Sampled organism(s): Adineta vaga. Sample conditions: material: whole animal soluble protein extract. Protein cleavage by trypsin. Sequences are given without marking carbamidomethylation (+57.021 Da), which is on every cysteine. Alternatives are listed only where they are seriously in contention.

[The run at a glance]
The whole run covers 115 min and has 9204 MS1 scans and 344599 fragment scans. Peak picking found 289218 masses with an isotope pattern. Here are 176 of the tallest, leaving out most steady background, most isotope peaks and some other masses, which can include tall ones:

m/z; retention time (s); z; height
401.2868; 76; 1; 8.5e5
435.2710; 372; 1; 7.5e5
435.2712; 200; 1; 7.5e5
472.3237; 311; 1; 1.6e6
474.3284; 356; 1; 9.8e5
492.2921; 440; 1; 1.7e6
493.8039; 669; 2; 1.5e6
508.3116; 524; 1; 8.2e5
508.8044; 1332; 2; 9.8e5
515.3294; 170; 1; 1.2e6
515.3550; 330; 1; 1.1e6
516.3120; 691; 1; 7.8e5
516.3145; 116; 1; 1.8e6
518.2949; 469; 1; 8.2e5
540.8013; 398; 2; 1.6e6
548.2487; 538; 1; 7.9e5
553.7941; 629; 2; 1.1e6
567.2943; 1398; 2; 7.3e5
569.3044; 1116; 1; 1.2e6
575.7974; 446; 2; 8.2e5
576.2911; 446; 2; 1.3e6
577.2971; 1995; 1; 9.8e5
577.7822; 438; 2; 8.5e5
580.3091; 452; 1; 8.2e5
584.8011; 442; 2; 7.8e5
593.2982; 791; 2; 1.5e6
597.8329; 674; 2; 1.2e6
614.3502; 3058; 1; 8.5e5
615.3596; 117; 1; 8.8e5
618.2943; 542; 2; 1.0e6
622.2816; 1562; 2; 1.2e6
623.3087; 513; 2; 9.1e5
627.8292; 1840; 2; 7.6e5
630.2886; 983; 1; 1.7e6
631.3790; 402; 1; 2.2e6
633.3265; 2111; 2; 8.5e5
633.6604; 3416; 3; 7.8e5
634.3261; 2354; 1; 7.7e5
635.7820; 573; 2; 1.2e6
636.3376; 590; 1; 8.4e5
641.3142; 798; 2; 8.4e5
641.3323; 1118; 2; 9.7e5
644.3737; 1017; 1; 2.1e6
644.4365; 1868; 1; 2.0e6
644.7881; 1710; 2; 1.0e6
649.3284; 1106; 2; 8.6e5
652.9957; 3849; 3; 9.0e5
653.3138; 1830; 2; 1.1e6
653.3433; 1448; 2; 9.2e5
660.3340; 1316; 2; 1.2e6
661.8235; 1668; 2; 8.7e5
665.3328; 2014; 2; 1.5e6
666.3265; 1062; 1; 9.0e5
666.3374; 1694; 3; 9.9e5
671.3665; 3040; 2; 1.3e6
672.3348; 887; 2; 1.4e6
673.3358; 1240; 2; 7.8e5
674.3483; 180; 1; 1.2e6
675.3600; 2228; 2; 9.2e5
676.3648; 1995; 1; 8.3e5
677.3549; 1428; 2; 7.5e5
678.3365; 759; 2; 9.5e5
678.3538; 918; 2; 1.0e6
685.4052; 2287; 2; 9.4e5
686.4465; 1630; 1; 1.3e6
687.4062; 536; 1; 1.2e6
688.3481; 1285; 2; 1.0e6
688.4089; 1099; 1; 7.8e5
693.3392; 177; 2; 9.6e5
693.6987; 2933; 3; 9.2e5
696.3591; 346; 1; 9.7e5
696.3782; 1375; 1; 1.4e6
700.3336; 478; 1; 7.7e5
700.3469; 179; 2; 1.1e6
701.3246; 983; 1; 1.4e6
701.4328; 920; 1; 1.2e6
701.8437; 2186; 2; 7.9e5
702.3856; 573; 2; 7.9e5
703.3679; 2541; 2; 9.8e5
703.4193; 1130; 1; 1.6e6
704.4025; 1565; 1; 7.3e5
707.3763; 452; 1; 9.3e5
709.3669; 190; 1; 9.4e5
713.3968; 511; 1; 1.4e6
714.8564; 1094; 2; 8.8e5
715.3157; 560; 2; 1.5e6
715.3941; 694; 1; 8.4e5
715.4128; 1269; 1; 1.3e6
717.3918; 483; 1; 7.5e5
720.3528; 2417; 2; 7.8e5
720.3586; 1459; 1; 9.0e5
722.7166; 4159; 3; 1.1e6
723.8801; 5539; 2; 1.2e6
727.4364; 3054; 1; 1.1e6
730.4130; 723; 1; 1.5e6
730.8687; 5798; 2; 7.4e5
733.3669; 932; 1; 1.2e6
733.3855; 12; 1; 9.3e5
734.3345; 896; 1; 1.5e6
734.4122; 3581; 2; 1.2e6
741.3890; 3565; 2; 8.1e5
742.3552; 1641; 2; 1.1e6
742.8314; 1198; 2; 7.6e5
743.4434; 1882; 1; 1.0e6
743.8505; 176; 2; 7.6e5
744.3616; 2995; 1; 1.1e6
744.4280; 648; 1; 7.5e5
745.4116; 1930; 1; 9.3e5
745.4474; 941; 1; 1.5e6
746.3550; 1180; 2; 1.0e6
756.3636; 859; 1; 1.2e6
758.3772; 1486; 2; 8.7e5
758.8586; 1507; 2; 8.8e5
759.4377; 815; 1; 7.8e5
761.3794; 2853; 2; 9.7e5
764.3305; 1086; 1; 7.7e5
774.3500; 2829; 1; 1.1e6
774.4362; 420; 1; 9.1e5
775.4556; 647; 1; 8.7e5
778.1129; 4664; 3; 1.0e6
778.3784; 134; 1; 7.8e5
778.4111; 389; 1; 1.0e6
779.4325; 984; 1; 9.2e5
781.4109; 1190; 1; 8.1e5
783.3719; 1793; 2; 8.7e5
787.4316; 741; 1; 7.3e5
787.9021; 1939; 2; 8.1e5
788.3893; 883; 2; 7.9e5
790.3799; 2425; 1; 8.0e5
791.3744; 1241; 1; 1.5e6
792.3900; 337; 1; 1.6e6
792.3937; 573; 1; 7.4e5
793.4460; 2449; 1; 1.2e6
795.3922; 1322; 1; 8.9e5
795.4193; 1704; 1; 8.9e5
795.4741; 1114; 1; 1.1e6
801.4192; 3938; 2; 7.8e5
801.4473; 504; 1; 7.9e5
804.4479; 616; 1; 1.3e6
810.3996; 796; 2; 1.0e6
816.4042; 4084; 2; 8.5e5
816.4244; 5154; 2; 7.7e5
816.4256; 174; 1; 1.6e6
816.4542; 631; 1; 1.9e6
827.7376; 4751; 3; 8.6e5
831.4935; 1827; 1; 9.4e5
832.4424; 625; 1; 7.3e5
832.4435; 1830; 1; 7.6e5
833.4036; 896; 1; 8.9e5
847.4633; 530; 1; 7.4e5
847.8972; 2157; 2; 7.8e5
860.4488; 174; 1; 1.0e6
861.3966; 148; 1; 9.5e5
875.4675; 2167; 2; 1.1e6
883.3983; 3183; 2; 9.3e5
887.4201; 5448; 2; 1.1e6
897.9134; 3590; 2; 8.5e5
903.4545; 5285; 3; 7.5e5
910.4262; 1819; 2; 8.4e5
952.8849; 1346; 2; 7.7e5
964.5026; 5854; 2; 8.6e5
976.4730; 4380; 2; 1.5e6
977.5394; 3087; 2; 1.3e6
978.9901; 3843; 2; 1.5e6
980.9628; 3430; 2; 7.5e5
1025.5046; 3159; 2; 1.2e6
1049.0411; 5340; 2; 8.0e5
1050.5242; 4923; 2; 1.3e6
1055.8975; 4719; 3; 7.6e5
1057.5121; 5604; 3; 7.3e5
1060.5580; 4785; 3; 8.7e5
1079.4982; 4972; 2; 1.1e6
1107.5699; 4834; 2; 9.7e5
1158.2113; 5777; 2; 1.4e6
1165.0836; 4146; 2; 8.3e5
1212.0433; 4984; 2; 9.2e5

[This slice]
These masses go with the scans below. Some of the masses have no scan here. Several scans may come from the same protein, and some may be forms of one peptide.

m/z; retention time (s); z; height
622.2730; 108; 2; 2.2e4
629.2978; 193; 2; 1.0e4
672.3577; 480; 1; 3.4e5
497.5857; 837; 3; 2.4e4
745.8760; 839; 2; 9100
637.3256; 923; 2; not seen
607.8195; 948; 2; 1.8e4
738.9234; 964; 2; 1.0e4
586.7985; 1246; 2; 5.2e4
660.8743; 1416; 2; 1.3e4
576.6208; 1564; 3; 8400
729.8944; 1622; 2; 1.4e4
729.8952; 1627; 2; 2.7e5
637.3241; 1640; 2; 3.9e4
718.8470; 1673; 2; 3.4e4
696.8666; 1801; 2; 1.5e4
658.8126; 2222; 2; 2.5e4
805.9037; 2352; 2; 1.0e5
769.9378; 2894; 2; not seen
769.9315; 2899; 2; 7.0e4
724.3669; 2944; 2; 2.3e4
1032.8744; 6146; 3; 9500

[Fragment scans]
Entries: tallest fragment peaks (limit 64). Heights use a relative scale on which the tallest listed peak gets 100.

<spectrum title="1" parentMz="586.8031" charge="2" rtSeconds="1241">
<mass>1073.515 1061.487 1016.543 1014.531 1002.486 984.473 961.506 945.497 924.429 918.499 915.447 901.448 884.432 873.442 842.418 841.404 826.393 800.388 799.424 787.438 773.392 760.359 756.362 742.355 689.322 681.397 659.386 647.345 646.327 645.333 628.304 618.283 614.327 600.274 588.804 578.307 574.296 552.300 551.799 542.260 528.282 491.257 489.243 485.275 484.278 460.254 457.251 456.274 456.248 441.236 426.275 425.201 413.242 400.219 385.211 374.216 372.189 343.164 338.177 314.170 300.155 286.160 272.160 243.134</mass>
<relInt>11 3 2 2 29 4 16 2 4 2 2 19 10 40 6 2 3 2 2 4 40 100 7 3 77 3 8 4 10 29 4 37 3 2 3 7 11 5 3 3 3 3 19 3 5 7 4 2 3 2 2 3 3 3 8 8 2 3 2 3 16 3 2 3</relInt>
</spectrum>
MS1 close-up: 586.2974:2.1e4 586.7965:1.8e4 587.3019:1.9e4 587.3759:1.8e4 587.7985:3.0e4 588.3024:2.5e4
Candidate: VAELAAEDAQR
Match confidence: 0.99
Peaks accounted for: 243.13: internal-EL, 272.16: a3, 300.16: b3, 314.17: internal-AEL, 374.22: y3, 385.21: internal-AELA, 413.24: b4, 484.28: b5, 489.24: y4, 600.27: y5-H2O, 618.28: y5, 689.32: y6, 742.36: y7-H2O, 760.36: y7, 873.44: y8, 984.47: y9-H2O, 1002.49: y9, 1073.52: y10

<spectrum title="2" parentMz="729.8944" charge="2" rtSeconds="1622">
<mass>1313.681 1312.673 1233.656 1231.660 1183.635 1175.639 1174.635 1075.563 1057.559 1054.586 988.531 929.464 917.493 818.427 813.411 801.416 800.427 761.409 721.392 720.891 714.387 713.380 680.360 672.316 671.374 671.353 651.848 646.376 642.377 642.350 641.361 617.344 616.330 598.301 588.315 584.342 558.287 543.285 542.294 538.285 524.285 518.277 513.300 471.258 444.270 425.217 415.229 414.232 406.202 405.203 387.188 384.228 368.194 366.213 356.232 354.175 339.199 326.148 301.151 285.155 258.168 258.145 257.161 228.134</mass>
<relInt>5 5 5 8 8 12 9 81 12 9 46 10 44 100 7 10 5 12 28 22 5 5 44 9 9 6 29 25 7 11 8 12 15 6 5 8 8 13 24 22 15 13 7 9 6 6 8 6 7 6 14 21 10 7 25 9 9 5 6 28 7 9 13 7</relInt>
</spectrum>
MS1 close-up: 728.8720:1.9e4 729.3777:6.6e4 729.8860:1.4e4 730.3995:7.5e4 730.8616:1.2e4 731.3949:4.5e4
Candidate: VGAGVSAVGDKIEEK
Match confidence: 0.75
Peaks accounted for: 228.13: b3, 257.16: a4, 258.15: y2-H2O, 285.16: b4, 301.15: internal-GDK, 356.23: a5, 366.21: b5-H2O, 384.23: b5, 387.19: y3-H2O, 405.20: y3, 414.23: internal-GDKI, 471.26: b6, 518.28: y4, 524.29: b7-H2O, 538.29: y10++, 542.29: b7, 616.33: y12++, 641.36: b8, 646.38: y5, 651.85: y13++, 671.35: y14-H2O++, 680.36: y14++, 720.89: parent-H2O++, 721.39: parent-H2O++ 13C, 761.41: y6, 813.41: b10, 818.43: y7, 917.49: y8, 988.53: y9, 1054.59: b12, 1057.56: y10-H2O, 1075.56: y10, 1174.64: y11, 1175.64: y11 13C, 1183.64: b13, 1231.66: y12, 1312.67: b14, 1313.68: b14 13C

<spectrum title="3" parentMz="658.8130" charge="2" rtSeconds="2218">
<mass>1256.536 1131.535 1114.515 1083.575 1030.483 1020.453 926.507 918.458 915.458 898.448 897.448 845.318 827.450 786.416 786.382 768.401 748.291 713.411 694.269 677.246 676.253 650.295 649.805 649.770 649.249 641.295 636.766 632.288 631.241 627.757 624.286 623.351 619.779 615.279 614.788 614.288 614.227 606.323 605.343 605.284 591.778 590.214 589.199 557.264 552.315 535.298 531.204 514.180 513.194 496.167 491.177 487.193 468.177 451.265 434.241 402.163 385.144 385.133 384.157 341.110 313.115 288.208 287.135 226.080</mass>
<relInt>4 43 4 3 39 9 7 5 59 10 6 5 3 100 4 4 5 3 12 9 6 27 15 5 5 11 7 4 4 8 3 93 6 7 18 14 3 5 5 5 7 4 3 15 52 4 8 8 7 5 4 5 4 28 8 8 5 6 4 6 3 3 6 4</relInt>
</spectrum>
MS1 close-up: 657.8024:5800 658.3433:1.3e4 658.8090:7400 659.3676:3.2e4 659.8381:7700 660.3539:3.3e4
Candidate: ANTDEYATYIR
Match confidence: 0.99
Peaks accounted for: 287.14: b3, 385.13: b4-NH3, 402.16: b4, 434.24: y3-NH3, 451.27: y3, 513.19: b5-H2O, 514.18: b5-NH3, 531.20: b5, 552.32: y4, 557.26: y9-H2O++, 605.34: y5-H2O, 606.32: y5-NH3, 614.29: y10-H2O++, 614.79: y10-H2O++ 13C, 623.35: y5, 649.81: parent-H2O++, 650.30: parent-NH3++, 676.25: b6-H2O, 677.25: b6-NH3, 694.27: b6, 768.40: y6-H2O, 786.42: y6, 897.45: y7-H2O, 915.46: y7, 1030.48: y8, 1114.52: y9-NH3, 1131.54: y9

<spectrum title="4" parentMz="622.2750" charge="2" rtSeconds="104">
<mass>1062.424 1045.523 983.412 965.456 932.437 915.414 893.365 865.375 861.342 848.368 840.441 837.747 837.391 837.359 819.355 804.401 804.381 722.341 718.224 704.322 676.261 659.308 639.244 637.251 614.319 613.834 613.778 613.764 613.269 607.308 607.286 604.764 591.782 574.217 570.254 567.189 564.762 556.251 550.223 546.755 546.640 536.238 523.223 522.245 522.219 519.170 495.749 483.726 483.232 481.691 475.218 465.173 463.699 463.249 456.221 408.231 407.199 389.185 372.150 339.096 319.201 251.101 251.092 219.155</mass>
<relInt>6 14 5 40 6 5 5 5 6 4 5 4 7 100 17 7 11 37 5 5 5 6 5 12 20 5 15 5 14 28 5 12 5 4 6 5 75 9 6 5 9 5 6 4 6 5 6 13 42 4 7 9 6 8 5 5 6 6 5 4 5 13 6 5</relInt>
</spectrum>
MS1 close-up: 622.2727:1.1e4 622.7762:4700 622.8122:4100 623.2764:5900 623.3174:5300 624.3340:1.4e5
Candidate: DYKDDGSGSTAK
Match confidence: 0.99
Peaks accounted for: 251.10: a2, 319.20: y3, 389.19: b3-H2O, 407.20: b3, 463.25: y5, 483.23: y10++, 522.22: b4, 556.25: y11-NH3++, 564.76: y11++, 607.31: y7, 613.27: parent-H2O++, 613.76: parent-NH3++, 637.25: b5, 676.26: b6-H2O, 704.32: y8-H2O, 722.34: y8, 819.36: y9-H2O, 837.36: y9, 965.46: y10

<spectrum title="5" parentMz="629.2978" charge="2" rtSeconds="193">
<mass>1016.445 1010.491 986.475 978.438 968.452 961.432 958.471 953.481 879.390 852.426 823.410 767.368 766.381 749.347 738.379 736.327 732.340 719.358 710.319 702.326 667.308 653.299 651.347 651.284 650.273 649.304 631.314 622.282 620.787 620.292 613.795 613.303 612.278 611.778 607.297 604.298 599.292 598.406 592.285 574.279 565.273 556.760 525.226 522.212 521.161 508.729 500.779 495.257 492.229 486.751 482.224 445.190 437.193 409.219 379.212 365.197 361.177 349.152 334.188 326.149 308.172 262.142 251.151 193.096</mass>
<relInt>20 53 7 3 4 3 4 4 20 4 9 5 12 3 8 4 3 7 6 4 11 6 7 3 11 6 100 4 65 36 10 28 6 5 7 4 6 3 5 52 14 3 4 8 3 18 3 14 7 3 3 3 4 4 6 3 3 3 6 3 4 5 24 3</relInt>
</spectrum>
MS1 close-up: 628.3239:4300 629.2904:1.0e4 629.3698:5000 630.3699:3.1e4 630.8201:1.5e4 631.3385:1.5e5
Candidate: QLHCQVTEDK
Match confidence: 0.99
Peaks accounted for: 251.15: internal-LH, 262.14: y2, 379.21: b3, 492.23: y4, 508.73: y8++, 522.21: b4-NH3, 525.23: internal-HCQV, 556.76: y9-NH3++, 565.27: y9++, 574.28: y5-NH3, 620.29: parent-H2O++, 620.79: parent-NH3++, 649.30: b5-H2O, 650.27: b5-NH3, 667.31: b5, 702.33: y6-NH3, 719.36: y6, 738.38: a6, 749.35: b6-NH3, 766.38: b6, 879.39: y7, 978.44: b8-H2O, 1016.45: y8

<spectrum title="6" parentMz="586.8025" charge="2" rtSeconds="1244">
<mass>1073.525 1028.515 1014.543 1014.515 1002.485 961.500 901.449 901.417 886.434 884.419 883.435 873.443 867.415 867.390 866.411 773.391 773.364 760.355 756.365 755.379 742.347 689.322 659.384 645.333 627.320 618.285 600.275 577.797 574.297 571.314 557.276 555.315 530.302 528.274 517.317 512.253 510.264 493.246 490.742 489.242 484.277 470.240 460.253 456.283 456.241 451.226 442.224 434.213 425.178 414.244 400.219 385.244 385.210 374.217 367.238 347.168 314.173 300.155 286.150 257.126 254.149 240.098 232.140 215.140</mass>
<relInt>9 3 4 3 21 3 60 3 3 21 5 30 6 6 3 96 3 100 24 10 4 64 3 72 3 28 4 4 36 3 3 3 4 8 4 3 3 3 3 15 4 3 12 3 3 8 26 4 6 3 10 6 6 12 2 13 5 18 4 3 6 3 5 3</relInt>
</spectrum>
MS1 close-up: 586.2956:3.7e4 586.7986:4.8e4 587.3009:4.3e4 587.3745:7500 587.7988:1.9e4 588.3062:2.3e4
The same precursor as scan 1 and at about the same time. Recurring here: scan 1's y3, y4, y5, y6, y7, y8, y9 and y10.
Candidate: VAELAAEDAQR
Match confidence: 0.99
Peaks accounted for: 286.15: y2-NH3, 300.16: b3, 314.17: internal-AEL, 374.22: y3, 385.21: internal-AELA, 456.28: a5, 484.28: b5, 489.24: y4, 555.32: b6, 577.80: parent-H2O++, 600.28: y5-H2O, 618.29: y5, 689.32: y6, 742.35: y7-H2O, 760.36: y7, 873.44: y8, 1002.49: y9, 1073.53: y10

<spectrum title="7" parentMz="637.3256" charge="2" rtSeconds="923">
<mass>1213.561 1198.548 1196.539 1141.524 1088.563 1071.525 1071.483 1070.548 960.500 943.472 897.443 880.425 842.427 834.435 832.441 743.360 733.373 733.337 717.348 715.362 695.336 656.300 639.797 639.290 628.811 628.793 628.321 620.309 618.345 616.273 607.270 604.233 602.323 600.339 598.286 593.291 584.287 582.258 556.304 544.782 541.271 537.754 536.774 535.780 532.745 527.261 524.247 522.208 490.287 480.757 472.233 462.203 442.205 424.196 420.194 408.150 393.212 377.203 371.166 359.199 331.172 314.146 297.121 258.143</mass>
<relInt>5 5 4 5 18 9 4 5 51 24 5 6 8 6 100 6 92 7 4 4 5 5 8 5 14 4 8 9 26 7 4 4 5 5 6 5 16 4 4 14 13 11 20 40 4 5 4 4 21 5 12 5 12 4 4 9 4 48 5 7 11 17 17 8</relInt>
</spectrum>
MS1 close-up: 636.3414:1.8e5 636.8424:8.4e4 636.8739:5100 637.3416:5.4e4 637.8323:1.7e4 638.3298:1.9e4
Candidate: ANQQVDQITEK
Match confidence: 0.99
Peaks accounted for: 258.14: y2-H2O, 297.12: b3-NH3, 314.15: b3, 371.17: internal-NQQ, 377.20: y3, 424.20: b4-H2O, 442.21: b4, 480.76: y8++, 490.29: y4, 524.25: b5-NH3, 535.78: y9-H2O++, 541.27: b5, 544.78: y9++, 593.29: y10-NH3++, 600.34: y5-H2O, 618.35: y5, 628.32: parent-H2O++, 628.81: parent-NH3++, 656.30: b6, 715.36: y6-H2O, 733.37: y6, 832.44: y7, 897.44: b8, 943.47: y8-NH3, 960.50: y8, 1070.55: y9-H2O, 1071.53: y9-NH3, 1088.56: y9

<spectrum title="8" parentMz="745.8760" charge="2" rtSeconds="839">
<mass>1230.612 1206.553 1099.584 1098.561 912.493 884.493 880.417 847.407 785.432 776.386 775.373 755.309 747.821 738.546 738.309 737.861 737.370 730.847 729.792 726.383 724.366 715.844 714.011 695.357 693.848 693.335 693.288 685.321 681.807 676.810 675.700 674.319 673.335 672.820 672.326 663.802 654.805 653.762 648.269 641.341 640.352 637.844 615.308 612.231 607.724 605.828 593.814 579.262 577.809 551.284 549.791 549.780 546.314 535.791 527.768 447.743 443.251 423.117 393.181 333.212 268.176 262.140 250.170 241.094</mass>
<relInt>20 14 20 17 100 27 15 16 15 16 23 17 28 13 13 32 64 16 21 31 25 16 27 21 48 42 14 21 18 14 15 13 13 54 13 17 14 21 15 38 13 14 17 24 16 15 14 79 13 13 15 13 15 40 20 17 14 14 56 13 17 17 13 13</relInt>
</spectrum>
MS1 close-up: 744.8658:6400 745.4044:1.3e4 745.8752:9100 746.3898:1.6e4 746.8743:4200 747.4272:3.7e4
Candidate: KRPETNSVWMDK
Match confidence: 0.99
Peaks accounted for: 262.14: y2, 268.18: b2-NH3, 393.18: y3, 447.74: b8-H2O++, 549.79: b9++, 579.26: y4, 615.31: b10++, 672.82: b11++, 726.38: b6, 737.37: parent-NH3++, 884.49: a8, 912.49: b8, 1098.56: b9, 1206.55: y10

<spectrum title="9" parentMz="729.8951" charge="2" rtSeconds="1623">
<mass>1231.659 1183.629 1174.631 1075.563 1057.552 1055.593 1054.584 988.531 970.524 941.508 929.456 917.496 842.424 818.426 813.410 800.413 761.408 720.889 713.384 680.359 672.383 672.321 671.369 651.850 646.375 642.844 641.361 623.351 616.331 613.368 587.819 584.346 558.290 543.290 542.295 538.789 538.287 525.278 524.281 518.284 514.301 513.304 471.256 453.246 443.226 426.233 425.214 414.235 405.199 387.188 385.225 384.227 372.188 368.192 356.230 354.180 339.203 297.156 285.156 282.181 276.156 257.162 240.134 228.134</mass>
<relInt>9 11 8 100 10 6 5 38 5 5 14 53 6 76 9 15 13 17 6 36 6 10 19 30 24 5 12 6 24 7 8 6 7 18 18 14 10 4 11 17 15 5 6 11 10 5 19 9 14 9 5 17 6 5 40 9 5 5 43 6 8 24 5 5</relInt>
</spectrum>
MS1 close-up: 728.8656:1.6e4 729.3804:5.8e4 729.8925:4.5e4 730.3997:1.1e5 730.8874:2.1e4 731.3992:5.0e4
Candidate: VGAGVSAVGDKIEEK
Match confidence: 0.75
Peaks accounted for: 228.13: b3, 257.16: a4, 276.16: y2, 285.16: b4, 356.23: a5, 384.23: b5, 387.19: y3-H2O, 405.20: y3, 414.24: internal-GDKI, 453.25: b6-H2O, 471.26: b6, 514.30: a7, 518.28: y4, 524.28: b7-H2O, 538.29: y10++, 542.30: b7, 587.82: y11++, 613.37: a8, 616.33: y12++, 623.35: b8-H2O, 641.36: b8, 642.84: y13-H2O++, 646.38: y5, 651.85: y13++, 680.36: y14++, 720.89: parent-H2O++, 761.41: y6, 800.41: y7-H2O, 813.41: b10, 818.43: y7, 917.50: y8, 941.51: b11, 970.52: y9-H2O, 988.53: y9, 1054.58: b12, 1055.59: b12 13C, 1057.55: y10-H2O, 1075.56: y10, 1174.63: y11, 1183.63: b13, 1231.66: y12

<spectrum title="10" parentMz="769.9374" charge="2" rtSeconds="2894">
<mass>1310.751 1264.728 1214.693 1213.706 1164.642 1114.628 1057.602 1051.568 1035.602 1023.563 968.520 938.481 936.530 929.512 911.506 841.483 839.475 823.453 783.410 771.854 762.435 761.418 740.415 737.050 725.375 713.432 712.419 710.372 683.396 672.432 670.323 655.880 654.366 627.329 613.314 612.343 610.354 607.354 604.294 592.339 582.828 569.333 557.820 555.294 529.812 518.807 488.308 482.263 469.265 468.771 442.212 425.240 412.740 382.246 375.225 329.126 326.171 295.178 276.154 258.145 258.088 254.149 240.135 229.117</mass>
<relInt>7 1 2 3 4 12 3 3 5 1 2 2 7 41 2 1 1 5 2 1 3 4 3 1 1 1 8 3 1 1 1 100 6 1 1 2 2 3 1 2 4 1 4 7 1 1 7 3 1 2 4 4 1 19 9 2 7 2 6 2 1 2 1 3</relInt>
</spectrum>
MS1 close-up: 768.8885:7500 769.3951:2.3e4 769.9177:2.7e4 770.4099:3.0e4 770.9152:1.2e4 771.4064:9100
Candidate: no confident match

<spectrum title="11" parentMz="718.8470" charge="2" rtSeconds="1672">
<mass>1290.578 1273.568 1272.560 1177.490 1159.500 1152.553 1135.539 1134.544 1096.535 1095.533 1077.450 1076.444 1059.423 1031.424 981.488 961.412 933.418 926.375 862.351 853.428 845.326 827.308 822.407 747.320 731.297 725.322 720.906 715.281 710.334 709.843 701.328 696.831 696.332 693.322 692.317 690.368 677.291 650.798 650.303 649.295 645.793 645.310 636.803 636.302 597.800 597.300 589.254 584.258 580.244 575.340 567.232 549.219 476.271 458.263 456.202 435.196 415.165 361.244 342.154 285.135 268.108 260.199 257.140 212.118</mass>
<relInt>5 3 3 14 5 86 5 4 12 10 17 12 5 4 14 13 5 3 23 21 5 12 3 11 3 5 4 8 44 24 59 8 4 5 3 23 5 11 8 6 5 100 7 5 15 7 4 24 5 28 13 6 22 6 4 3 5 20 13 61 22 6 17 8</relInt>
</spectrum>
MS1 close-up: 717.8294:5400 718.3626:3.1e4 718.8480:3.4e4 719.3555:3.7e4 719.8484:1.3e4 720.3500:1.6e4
Candidate: FHGNQYDVDTLK
Match confidence: 0.99
Peaks accounted for: 257.14: a2, 260.20: y2, 285.14: b2, 342.15: b3, 361.24: y3, 456.20: b4, 458.26: y4-H2O, 476.27: y4, 567.23: b5-NH3, 575.34: y5, 580.24: b10-H2O++, 584.26: b5, 589.25: b10++, 636.30: y11-H2O++, 636.80: y11-NH3++, 645.31: y11++, 645.79: b11++, 690.37: y6, 709.84: parent-H2O++, 710.33: parent-NH3++, 747.32: b6, 845.33: b7-NH3, 853.43: y7, 862.35: b7, 933.42: a8, 961.41: b8, 981.49: y8, 1059.42: b9-NH3, 1076.44: b9, 1095.53: y9, 1096.54: y9 13C, 1134.54: y10-H2O, 1135.54: y10-NH3, 1152.55: y10, 1177.49: b10, 1272.56: b11-H2O, 1273.57: b11-H2O 13C, 1290.58: b11

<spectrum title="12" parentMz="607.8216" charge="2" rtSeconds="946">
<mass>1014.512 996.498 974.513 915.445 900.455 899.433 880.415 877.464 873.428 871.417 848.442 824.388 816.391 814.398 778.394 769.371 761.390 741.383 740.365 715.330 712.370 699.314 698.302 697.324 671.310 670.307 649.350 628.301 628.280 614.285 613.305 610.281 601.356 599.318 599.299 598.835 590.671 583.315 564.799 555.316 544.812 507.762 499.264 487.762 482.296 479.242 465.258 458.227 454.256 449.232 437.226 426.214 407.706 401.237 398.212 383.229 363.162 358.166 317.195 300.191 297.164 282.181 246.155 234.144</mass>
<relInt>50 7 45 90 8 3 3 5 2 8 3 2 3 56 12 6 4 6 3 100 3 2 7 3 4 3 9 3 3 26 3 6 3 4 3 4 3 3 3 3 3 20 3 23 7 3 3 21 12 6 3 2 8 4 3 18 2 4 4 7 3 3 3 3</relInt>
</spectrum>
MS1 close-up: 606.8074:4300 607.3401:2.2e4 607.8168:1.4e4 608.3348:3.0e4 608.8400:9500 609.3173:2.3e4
Candidate: SILSVTCHAAR
Match confidence: 0.99
Peaks accounted for: 246.16: y2, 282.18: internal-LSV-H2O, 300.19: internal-LSV, 317.20: y3, 358.17: y6++, 383.23: b4-H2O, 401.24: b4, 407.71: y7++, 437.23: y4-NH3, 454.26: y4, 482.30: b5-H2O, 507.76: y9++, 599.30: parent-NH3++, 601.36: b6, 614.29: y5, 697.32: y6-H2O, 698.30: y6-NH3, 715.33: y6, 761.39: b7, 814.40: y7, 996.50: y9-H2O, 1014.51: y9
Looks chimeric with: KIPVESNTISK (2+, m/z 608.35): 234.14: y2, 649.35: y6, 778.39: y7, 877.46: y8, 974.51: y9

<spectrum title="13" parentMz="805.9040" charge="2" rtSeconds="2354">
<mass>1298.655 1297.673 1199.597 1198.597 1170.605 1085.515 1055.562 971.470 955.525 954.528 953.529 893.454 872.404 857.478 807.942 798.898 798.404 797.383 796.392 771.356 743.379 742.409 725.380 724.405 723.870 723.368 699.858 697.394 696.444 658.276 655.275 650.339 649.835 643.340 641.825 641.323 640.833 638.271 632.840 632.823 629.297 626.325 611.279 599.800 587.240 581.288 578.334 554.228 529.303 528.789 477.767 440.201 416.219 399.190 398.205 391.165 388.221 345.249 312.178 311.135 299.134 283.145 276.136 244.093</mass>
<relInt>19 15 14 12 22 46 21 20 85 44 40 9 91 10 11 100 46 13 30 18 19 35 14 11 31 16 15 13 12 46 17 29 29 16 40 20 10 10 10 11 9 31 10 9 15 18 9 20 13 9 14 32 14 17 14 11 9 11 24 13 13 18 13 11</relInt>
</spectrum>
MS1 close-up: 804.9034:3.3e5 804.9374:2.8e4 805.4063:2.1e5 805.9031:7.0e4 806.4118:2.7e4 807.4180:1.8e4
Candidate: [Gln->pyro-Glu]-QSTILNVTLACDHR
Match confidence: 0.95
Peaks accounted for: 312.18: y2, 587.24: y4, 599.80: y10++, 658.28: y5, 771.36: y6, 797.38: parent-NH3++, 872.40: y7, 953.53: b9, 954.53: b9 13C, 971.47: y8, 1085.52: y9, 1198.60: y10, 1199.60: y10 13C

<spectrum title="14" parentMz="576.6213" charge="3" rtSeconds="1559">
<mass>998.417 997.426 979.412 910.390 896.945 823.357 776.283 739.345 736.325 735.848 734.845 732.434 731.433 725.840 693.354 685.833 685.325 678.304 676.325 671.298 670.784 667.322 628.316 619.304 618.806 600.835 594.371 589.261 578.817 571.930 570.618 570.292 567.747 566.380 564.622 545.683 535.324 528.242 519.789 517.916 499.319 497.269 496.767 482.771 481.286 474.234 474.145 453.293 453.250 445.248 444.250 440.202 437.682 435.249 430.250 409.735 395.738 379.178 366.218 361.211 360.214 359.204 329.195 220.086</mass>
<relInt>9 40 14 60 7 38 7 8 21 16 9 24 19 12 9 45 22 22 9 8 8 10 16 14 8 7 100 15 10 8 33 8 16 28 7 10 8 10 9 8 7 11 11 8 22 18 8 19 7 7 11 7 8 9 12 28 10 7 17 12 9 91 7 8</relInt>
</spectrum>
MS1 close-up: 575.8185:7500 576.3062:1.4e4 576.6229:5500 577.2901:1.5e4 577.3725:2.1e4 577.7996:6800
Candidate: RPNILHSSSFDDPSR
Match confidence: 0.99
Peaks accounted for: 359.20: y3, 366.22: b6++, 409.74: b7++, 444.25: b8-H2O++, 453.25: b8++, 453.29: a4, 474.23: y4, 481.29: b4, 496.77: b9++, 497.27: b9++ 13C, 566.38: a5, 567.75: y10++, 570.29: b10++, 570.62: parent-H2O+++, 589.26: y5, 594.37: b5, 618.81: b11-H2O++, 619.30: b11-NH3++, 676.33: b12-H2O++, 685.33: b12++, 731.43: b6, 736.33: y6, 823.36: y7, 910.39: y8, 979.41: y9-H2O, 997.43: y9

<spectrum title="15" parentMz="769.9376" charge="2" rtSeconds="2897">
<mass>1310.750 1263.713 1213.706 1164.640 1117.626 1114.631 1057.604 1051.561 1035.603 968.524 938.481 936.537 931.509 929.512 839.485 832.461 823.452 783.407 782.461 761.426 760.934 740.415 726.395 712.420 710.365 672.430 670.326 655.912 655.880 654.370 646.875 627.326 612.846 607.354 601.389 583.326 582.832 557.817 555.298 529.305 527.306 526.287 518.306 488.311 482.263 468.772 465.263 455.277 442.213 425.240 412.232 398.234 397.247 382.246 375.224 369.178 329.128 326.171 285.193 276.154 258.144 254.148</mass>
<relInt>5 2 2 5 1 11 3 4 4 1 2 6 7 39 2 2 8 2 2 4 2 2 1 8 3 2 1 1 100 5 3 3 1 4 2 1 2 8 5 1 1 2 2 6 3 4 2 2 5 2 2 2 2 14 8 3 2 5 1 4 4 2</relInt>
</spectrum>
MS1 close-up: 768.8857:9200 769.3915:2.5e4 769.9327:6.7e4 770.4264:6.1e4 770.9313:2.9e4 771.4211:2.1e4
Candidate: no peptide assigned

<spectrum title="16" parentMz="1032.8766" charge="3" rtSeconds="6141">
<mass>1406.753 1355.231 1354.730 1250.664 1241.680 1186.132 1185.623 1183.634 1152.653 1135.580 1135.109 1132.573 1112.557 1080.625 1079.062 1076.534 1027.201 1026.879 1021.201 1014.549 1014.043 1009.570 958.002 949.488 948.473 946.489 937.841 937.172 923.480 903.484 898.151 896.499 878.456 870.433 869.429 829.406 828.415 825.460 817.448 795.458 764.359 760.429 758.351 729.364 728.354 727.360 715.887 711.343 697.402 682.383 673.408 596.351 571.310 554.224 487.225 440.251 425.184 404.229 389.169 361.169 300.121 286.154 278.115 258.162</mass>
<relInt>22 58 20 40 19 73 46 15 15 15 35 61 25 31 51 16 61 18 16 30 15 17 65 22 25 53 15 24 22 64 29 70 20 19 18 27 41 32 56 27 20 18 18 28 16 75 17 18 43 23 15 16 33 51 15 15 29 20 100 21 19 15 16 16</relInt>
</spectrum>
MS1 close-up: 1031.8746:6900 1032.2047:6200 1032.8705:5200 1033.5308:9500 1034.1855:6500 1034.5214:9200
Candidate: ASETPLQTLEIFVCENIAALAQTAHQLK
Match confidence: 0.90
Peaks accounted for: 389.17: b4, 404.23: y7-H2O++, 440.25: internal-TPLQ, 596.35: y5, 682.38: internal-PLQTLE, 697.40: y6, 727.36: b7, 825.46: y7, 828.42: b8, 896.50: y8, 923.48: b9-H2O, 937.17: y25+++, 1009.57: y9, 1014.04: y18++, 1014.55: y18++ 13C, 1026.88: parent-H2O+++, 1027.20: parent-NH3+++, 1080.63: y10, 1135.11: y20++, 1183.63: b11, 1185.62: y21++, 1186.13: y21++ 13C, 1354.73: y24++, 1355.23: y24++ 13C

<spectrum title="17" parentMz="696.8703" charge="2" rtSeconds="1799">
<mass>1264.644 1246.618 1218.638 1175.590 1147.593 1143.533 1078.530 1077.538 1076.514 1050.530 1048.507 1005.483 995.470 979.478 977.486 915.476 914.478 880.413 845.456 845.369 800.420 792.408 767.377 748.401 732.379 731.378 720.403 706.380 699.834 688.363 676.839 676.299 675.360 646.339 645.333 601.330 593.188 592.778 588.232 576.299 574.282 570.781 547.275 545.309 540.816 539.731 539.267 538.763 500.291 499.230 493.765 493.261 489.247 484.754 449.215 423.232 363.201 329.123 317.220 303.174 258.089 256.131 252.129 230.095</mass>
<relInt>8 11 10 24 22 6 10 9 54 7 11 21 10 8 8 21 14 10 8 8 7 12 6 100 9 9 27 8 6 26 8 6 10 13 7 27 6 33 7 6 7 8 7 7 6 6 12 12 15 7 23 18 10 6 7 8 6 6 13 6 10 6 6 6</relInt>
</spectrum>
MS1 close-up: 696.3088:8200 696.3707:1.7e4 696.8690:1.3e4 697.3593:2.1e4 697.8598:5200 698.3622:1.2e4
Candidate: RTIETFPCAVAK
Match confidence: 0.99
Peaks accounted for: 230.10: internal-PC-CO, 258.09: internal-PC, 317.22: y3, 423.23: b7++, 499.23: internal-PCAVA, 500.29: b4, 538.76: b9++, 539.27: b9++ 13C, 601.33: b5, 645.33: y6, 688.36: parent-NH3++, 720.40: a6, 731.38: b6-NH3, 748.40: b6, 792.41: y7, 845.46: b7, 977.49: a8, 1005.48: b8, 1076.51: b9, 1147.59: a10, 1175.59: b10, 1218.64: y11-H2O, 1246.62: b11

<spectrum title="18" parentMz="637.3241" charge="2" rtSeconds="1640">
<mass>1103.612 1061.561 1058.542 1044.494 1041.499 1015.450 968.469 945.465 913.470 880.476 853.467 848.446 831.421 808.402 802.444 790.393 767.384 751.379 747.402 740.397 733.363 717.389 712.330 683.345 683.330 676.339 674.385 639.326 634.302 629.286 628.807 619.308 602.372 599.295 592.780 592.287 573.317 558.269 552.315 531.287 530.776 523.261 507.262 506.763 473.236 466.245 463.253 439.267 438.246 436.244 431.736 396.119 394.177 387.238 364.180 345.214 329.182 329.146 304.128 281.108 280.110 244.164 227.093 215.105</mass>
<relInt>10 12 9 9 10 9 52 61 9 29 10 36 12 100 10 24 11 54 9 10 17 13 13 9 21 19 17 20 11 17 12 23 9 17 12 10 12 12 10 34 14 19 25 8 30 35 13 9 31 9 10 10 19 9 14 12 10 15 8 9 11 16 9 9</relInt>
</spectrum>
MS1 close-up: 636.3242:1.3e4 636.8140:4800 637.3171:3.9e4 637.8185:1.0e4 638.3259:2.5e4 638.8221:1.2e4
Candidate: TNLHGPFLCSK
Match confidence: 0.99
Peaks accounted for: 329.18: b3, 394.18: y3, 431.74: b8-H2O++, 438.25: a4, 466.25: b4, 473.24: y8++, 507.26: y4, 523.26: b5, 628.81: parent-NH3++, 733.36: y6-H2O, 751.38: y6, 767.38: b7, 790.39: y7-H2O, 808.40: y7, 880.48: b8, 945.47: y8, 1058.54: y9

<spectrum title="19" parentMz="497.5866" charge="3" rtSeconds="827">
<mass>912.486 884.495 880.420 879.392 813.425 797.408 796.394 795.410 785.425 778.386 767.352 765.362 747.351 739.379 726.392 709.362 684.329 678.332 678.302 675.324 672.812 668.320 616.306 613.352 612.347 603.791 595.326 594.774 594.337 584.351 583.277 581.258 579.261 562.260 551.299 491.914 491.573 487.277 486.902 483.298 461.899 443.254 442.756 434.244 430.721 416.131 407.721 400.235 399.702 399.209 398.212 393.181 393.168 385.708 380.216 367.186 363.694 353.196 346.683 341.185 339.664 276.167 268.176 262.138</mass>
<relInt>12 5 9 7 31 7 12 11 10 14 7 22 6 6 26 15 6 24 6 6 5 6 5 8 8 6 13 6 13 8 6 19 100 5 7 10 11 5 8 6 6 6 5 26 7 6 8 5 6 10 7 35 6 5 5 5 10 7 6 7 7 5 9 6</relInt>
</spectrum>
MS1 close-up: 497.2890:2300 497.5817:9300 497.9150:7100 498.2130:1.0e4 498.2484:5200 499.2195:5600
Same neutral mass as scan 8, in a different charge state and at about the same time. Recurring here: scan 8's b6, b8, b11++, y2, y3 and y4.
Candidate: KRPETNSVWMDK
Match confidence: 0.99
Peaks accounted for: 262.14: y2, 268.18: b2-NH3, 339.66: y5++, 363.69: b6++, 393.18: y3, 398.21: b7-H2O++, 491.57: parent-H2O+++, 491.91: parent-NH3+++, 579.26: y4, 584.35: a5, 594.34: b5-H2O, 594.77: y10-H2O++, 595.33: b5-NH3, 612.35: b5, 672.81: b11++, 678.33: y5, 709.36: b6-NH3, 726.39: b6, 747.35: y6-H2O, 765.36: y6, 785.43: a7, 795.41: b7-H2O, 796.39: b7-NH3, 813.43: b7, 879.39: y7, 884.50: a8, 912.49: b8

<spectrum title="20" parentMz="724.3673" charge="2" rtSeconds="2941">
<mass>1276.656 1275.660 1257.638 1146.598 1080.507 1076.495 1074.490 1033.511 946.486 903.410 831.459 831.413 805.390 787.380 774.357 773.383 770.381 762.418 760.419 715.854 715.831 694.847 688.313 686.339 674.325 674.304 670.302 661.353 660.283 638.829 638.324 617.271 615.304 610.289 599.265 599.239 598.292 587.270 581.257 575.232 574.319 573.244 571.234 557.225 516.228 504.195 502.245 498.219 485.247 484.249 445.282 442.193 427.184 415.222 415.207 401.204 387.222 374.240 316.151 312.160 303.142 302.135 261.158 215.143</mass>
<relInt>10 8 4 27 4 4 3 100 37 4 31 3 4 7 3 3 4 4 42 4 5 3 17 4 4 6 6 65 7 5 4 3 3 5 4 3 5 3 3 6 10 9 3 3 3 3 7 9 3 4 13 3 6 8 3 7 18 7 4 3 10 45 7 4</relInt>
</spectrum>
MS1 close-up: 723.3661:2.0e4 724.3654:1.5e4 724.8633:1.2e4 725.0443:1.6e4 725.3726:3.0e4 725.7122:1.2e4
Candidate: TAEISEAVSDAINK
Match confidence: 0.99
Peaks accounted for: 261.16: y2, 302.14: b3, 374.24: y3, 387.22: a4, 401.20: internal-AEIS, 415.22: b4, 445.28: y4, 484.25: b5-H2O, 502.25: b5, 638.32: y12++, 638.83: y12++ 13C, 715.85: parent-NH3++, 946.49: y9, 1033.51: y10, 1074.49: b11, 1146.60: y11, 1257.64: y12-H2O, 1275.66: y12, 1276.66: y12 13C

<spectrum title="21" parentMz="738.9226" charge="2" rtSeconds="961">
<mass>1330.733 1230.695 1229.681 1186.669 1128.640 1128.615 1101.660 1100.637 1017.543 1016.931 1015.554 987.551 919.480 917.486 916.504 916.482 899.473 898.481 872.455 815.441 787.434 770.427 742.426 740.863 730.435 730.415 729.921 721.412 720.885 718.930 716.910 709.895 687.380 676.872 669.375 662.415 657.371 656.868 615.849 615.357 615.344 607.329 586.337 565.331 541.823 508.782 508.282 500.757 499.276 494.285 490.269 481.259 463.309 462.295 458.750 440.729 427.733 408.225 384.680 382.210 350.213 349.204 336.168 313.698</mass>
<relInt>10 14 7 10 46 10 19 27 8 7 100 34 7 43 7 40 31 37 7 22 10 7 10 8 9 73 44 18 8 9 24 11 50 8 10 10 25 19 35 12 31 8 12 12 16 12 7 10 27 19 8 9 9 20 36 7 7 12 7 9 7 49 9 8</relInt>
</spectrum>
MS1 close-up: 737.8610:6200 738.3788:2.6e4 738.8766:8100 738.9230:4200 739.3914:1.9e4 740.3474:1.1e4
Candidate: RLQSTTQTVITTK
Match confidence: 0.65
Could also be: RIQSTTQTVITTK (0.30)
Peaks accounted for under the best match: 349.20: y3, 408.23: b7++, 458.75: b8++, 462.30: y4, 499.28: b9-H2O++, 508.28: b9++, 586.34: b5, 615.34: b11++, 615.85: b11++ 13C, 656.87: b12-H2O++, 657.37: b12-H2O++ 13C, 662.42: y6, 669.38: b6-H2O, 687.38: b6, 729.92: parent-H2O++, 730.42: parent-NH3++, 815.44: b7, 898.48: b8-H2O, 899.47: b8-NH3, 916.48: b8, 917.49: b8 13C, 1015.55: b9, 1128.64: b10, 1229.68: b11, 1330.73: b12

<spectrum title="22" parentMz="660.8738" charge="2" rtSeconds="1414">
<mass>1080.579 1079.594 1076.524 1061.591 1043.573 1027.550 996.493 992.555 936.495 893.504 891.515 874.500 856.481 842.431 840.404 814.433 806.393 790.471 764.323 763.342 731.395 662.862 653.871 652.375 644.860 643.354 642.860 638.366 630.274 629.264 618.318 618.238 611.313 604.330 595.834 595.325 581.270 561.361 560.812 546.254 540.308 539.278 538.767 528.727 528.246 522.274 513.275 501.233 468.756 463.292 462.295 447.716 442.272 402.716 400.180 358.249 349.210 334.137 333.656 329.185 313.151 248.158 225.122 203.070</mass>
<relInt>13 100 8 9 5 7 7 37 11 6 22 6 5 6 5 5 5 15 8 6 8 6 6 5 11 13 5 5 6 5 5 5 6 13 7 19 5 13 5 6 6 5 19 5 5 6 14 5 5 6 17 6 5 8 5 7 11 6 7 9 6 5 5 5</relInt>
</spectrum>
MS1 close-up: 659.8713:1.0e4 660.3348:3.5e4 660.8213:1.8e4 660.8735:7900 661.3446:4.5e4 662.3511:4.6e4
Candidate: LQSTTQTVITTK
Match confidence: 0.65
Could also be: IQSTTQTVITTK (0.30)
Peaks accounted for under the best match: 225.12: b2-NH3, 248.16: y2, 329.19: b3, 349.21: y3, 462.30: y4, 513.28: b5-H2O, 540.31: y10++, 561.36: y5, 595.33: y11-H2O++, 604.33: y11++, 790.47: y7, 842.43: b8-NH3, 874.50: y8-NH3, 891.52: y8, 992.56: y9, 1061.59: y10-H2O, 1079.59: y10

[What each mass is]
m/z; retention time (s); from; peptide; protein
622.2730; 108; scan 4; DYKDDGSGSTAK; Acetyltransferase component of pyruvate dehydrogenase complex (A0A813Z1P9)
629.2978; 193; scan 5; QLHCQVTEDK; DUF4211 domain-containing protein (A0A815Y4E5)
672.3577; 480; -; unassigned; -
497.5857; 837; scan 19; KRPETNSVWMDK; Acetyltransferase component of pyruvate dehydrogenase complex (A0A813Z1P9)
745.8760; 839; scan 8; KRPETNSVWMDK; Acetyltransferase component of pyruvate dehydrogenase complex (A0A813Z1P9)
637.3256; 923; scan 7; ANQQVDQITEK; Uncharacterized protein (A0A816CQQ9)
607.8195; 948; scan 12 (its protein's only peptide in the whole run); SILSVTCHAAR; Uncharacterized protein (A0A815HJR6) (rests on one peptide)
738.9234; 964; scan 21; RLQSTTQTVITTK (I or L uncertain); Uncharacterized protein (A0A816CQQ9)
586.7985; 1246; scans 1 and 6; VAELAAEDAQR; Uncharacterized protein (A0A816CQQ9)
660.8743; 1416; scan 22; LQSTTQTVITTK (I or L uncertain); Uncharacterized protein (A0A816CQQ9)
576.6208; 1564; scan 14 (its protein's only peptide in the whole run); RPNILHSSSFDDPSR; RAP domain-containing protein (A0A818S6M2) (rests on one peptide)
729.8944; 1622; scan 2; VGAGVSAVGDKIEEK (uncertain); -
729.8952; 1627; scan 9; VGAGVSAVGDKIEEK (uncertain); -
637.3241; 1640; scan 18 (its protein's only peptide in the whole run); TNLHGPFLCSK; Uncharacterized protein (A0A814ZGN0) (rests on one peptide)
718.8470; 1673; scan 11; FHGNQYDVDTLK; DUF4211 domain-containing protein (A0A815Y4E5)
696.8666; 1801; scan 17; RTIETFPCAVAK; DUF4211 domain-containing protein (A0A815Y4E5)
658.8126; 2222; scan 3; ANTDEYATYIR; DUF4211 domain-containing protein (A0A815Y4E5)
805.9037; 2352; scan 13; [Gln->pyro-Glu]-QSTILNVTLACDHR; a variant or close relative of Acetyltransferase component of pyruvate dehydrogenase complex (A0A813Z1P9)
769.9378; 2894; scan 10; unassigned; -
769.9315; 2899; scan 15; unassigned; -
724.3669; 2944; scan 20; TAEISEAVSDAINK; Uncharacterized protein (A0A816CQQ9)
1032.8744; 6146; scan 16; ASETPLQTLEIFVCENIAALAQTAHQLK; DUF4211 domain-containing protein (A0A815Y4E5)

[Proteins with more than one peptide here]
- Scans 1, 6, 7, 20, 21 and 22: 5 peptides of Uncharacterized protein (XAT740_LOCUS50882, A0A816CQQ9, Adineta ricciae). These scans cover residues 92-105 and 195-229 of its 262 residues.
- Scans 3, 5, 11, 16 and 17: 5 peptides of DUF4211 domain-containing protein (EDS130_LOCUS11458, A0A815Y4E5, Adineta ricciae). These scans cover residues 637-647, 665-676, 689-698 and 708-747 of its 813 residues.
- Scans 4, 8, 13 and 19: 3 peptides of Acetyltransferase component of pyruvate dehydrogenase complex (EDS130_LOCUS9348, A0A813Z1P9, Adineta ricciae) or of its close relatives.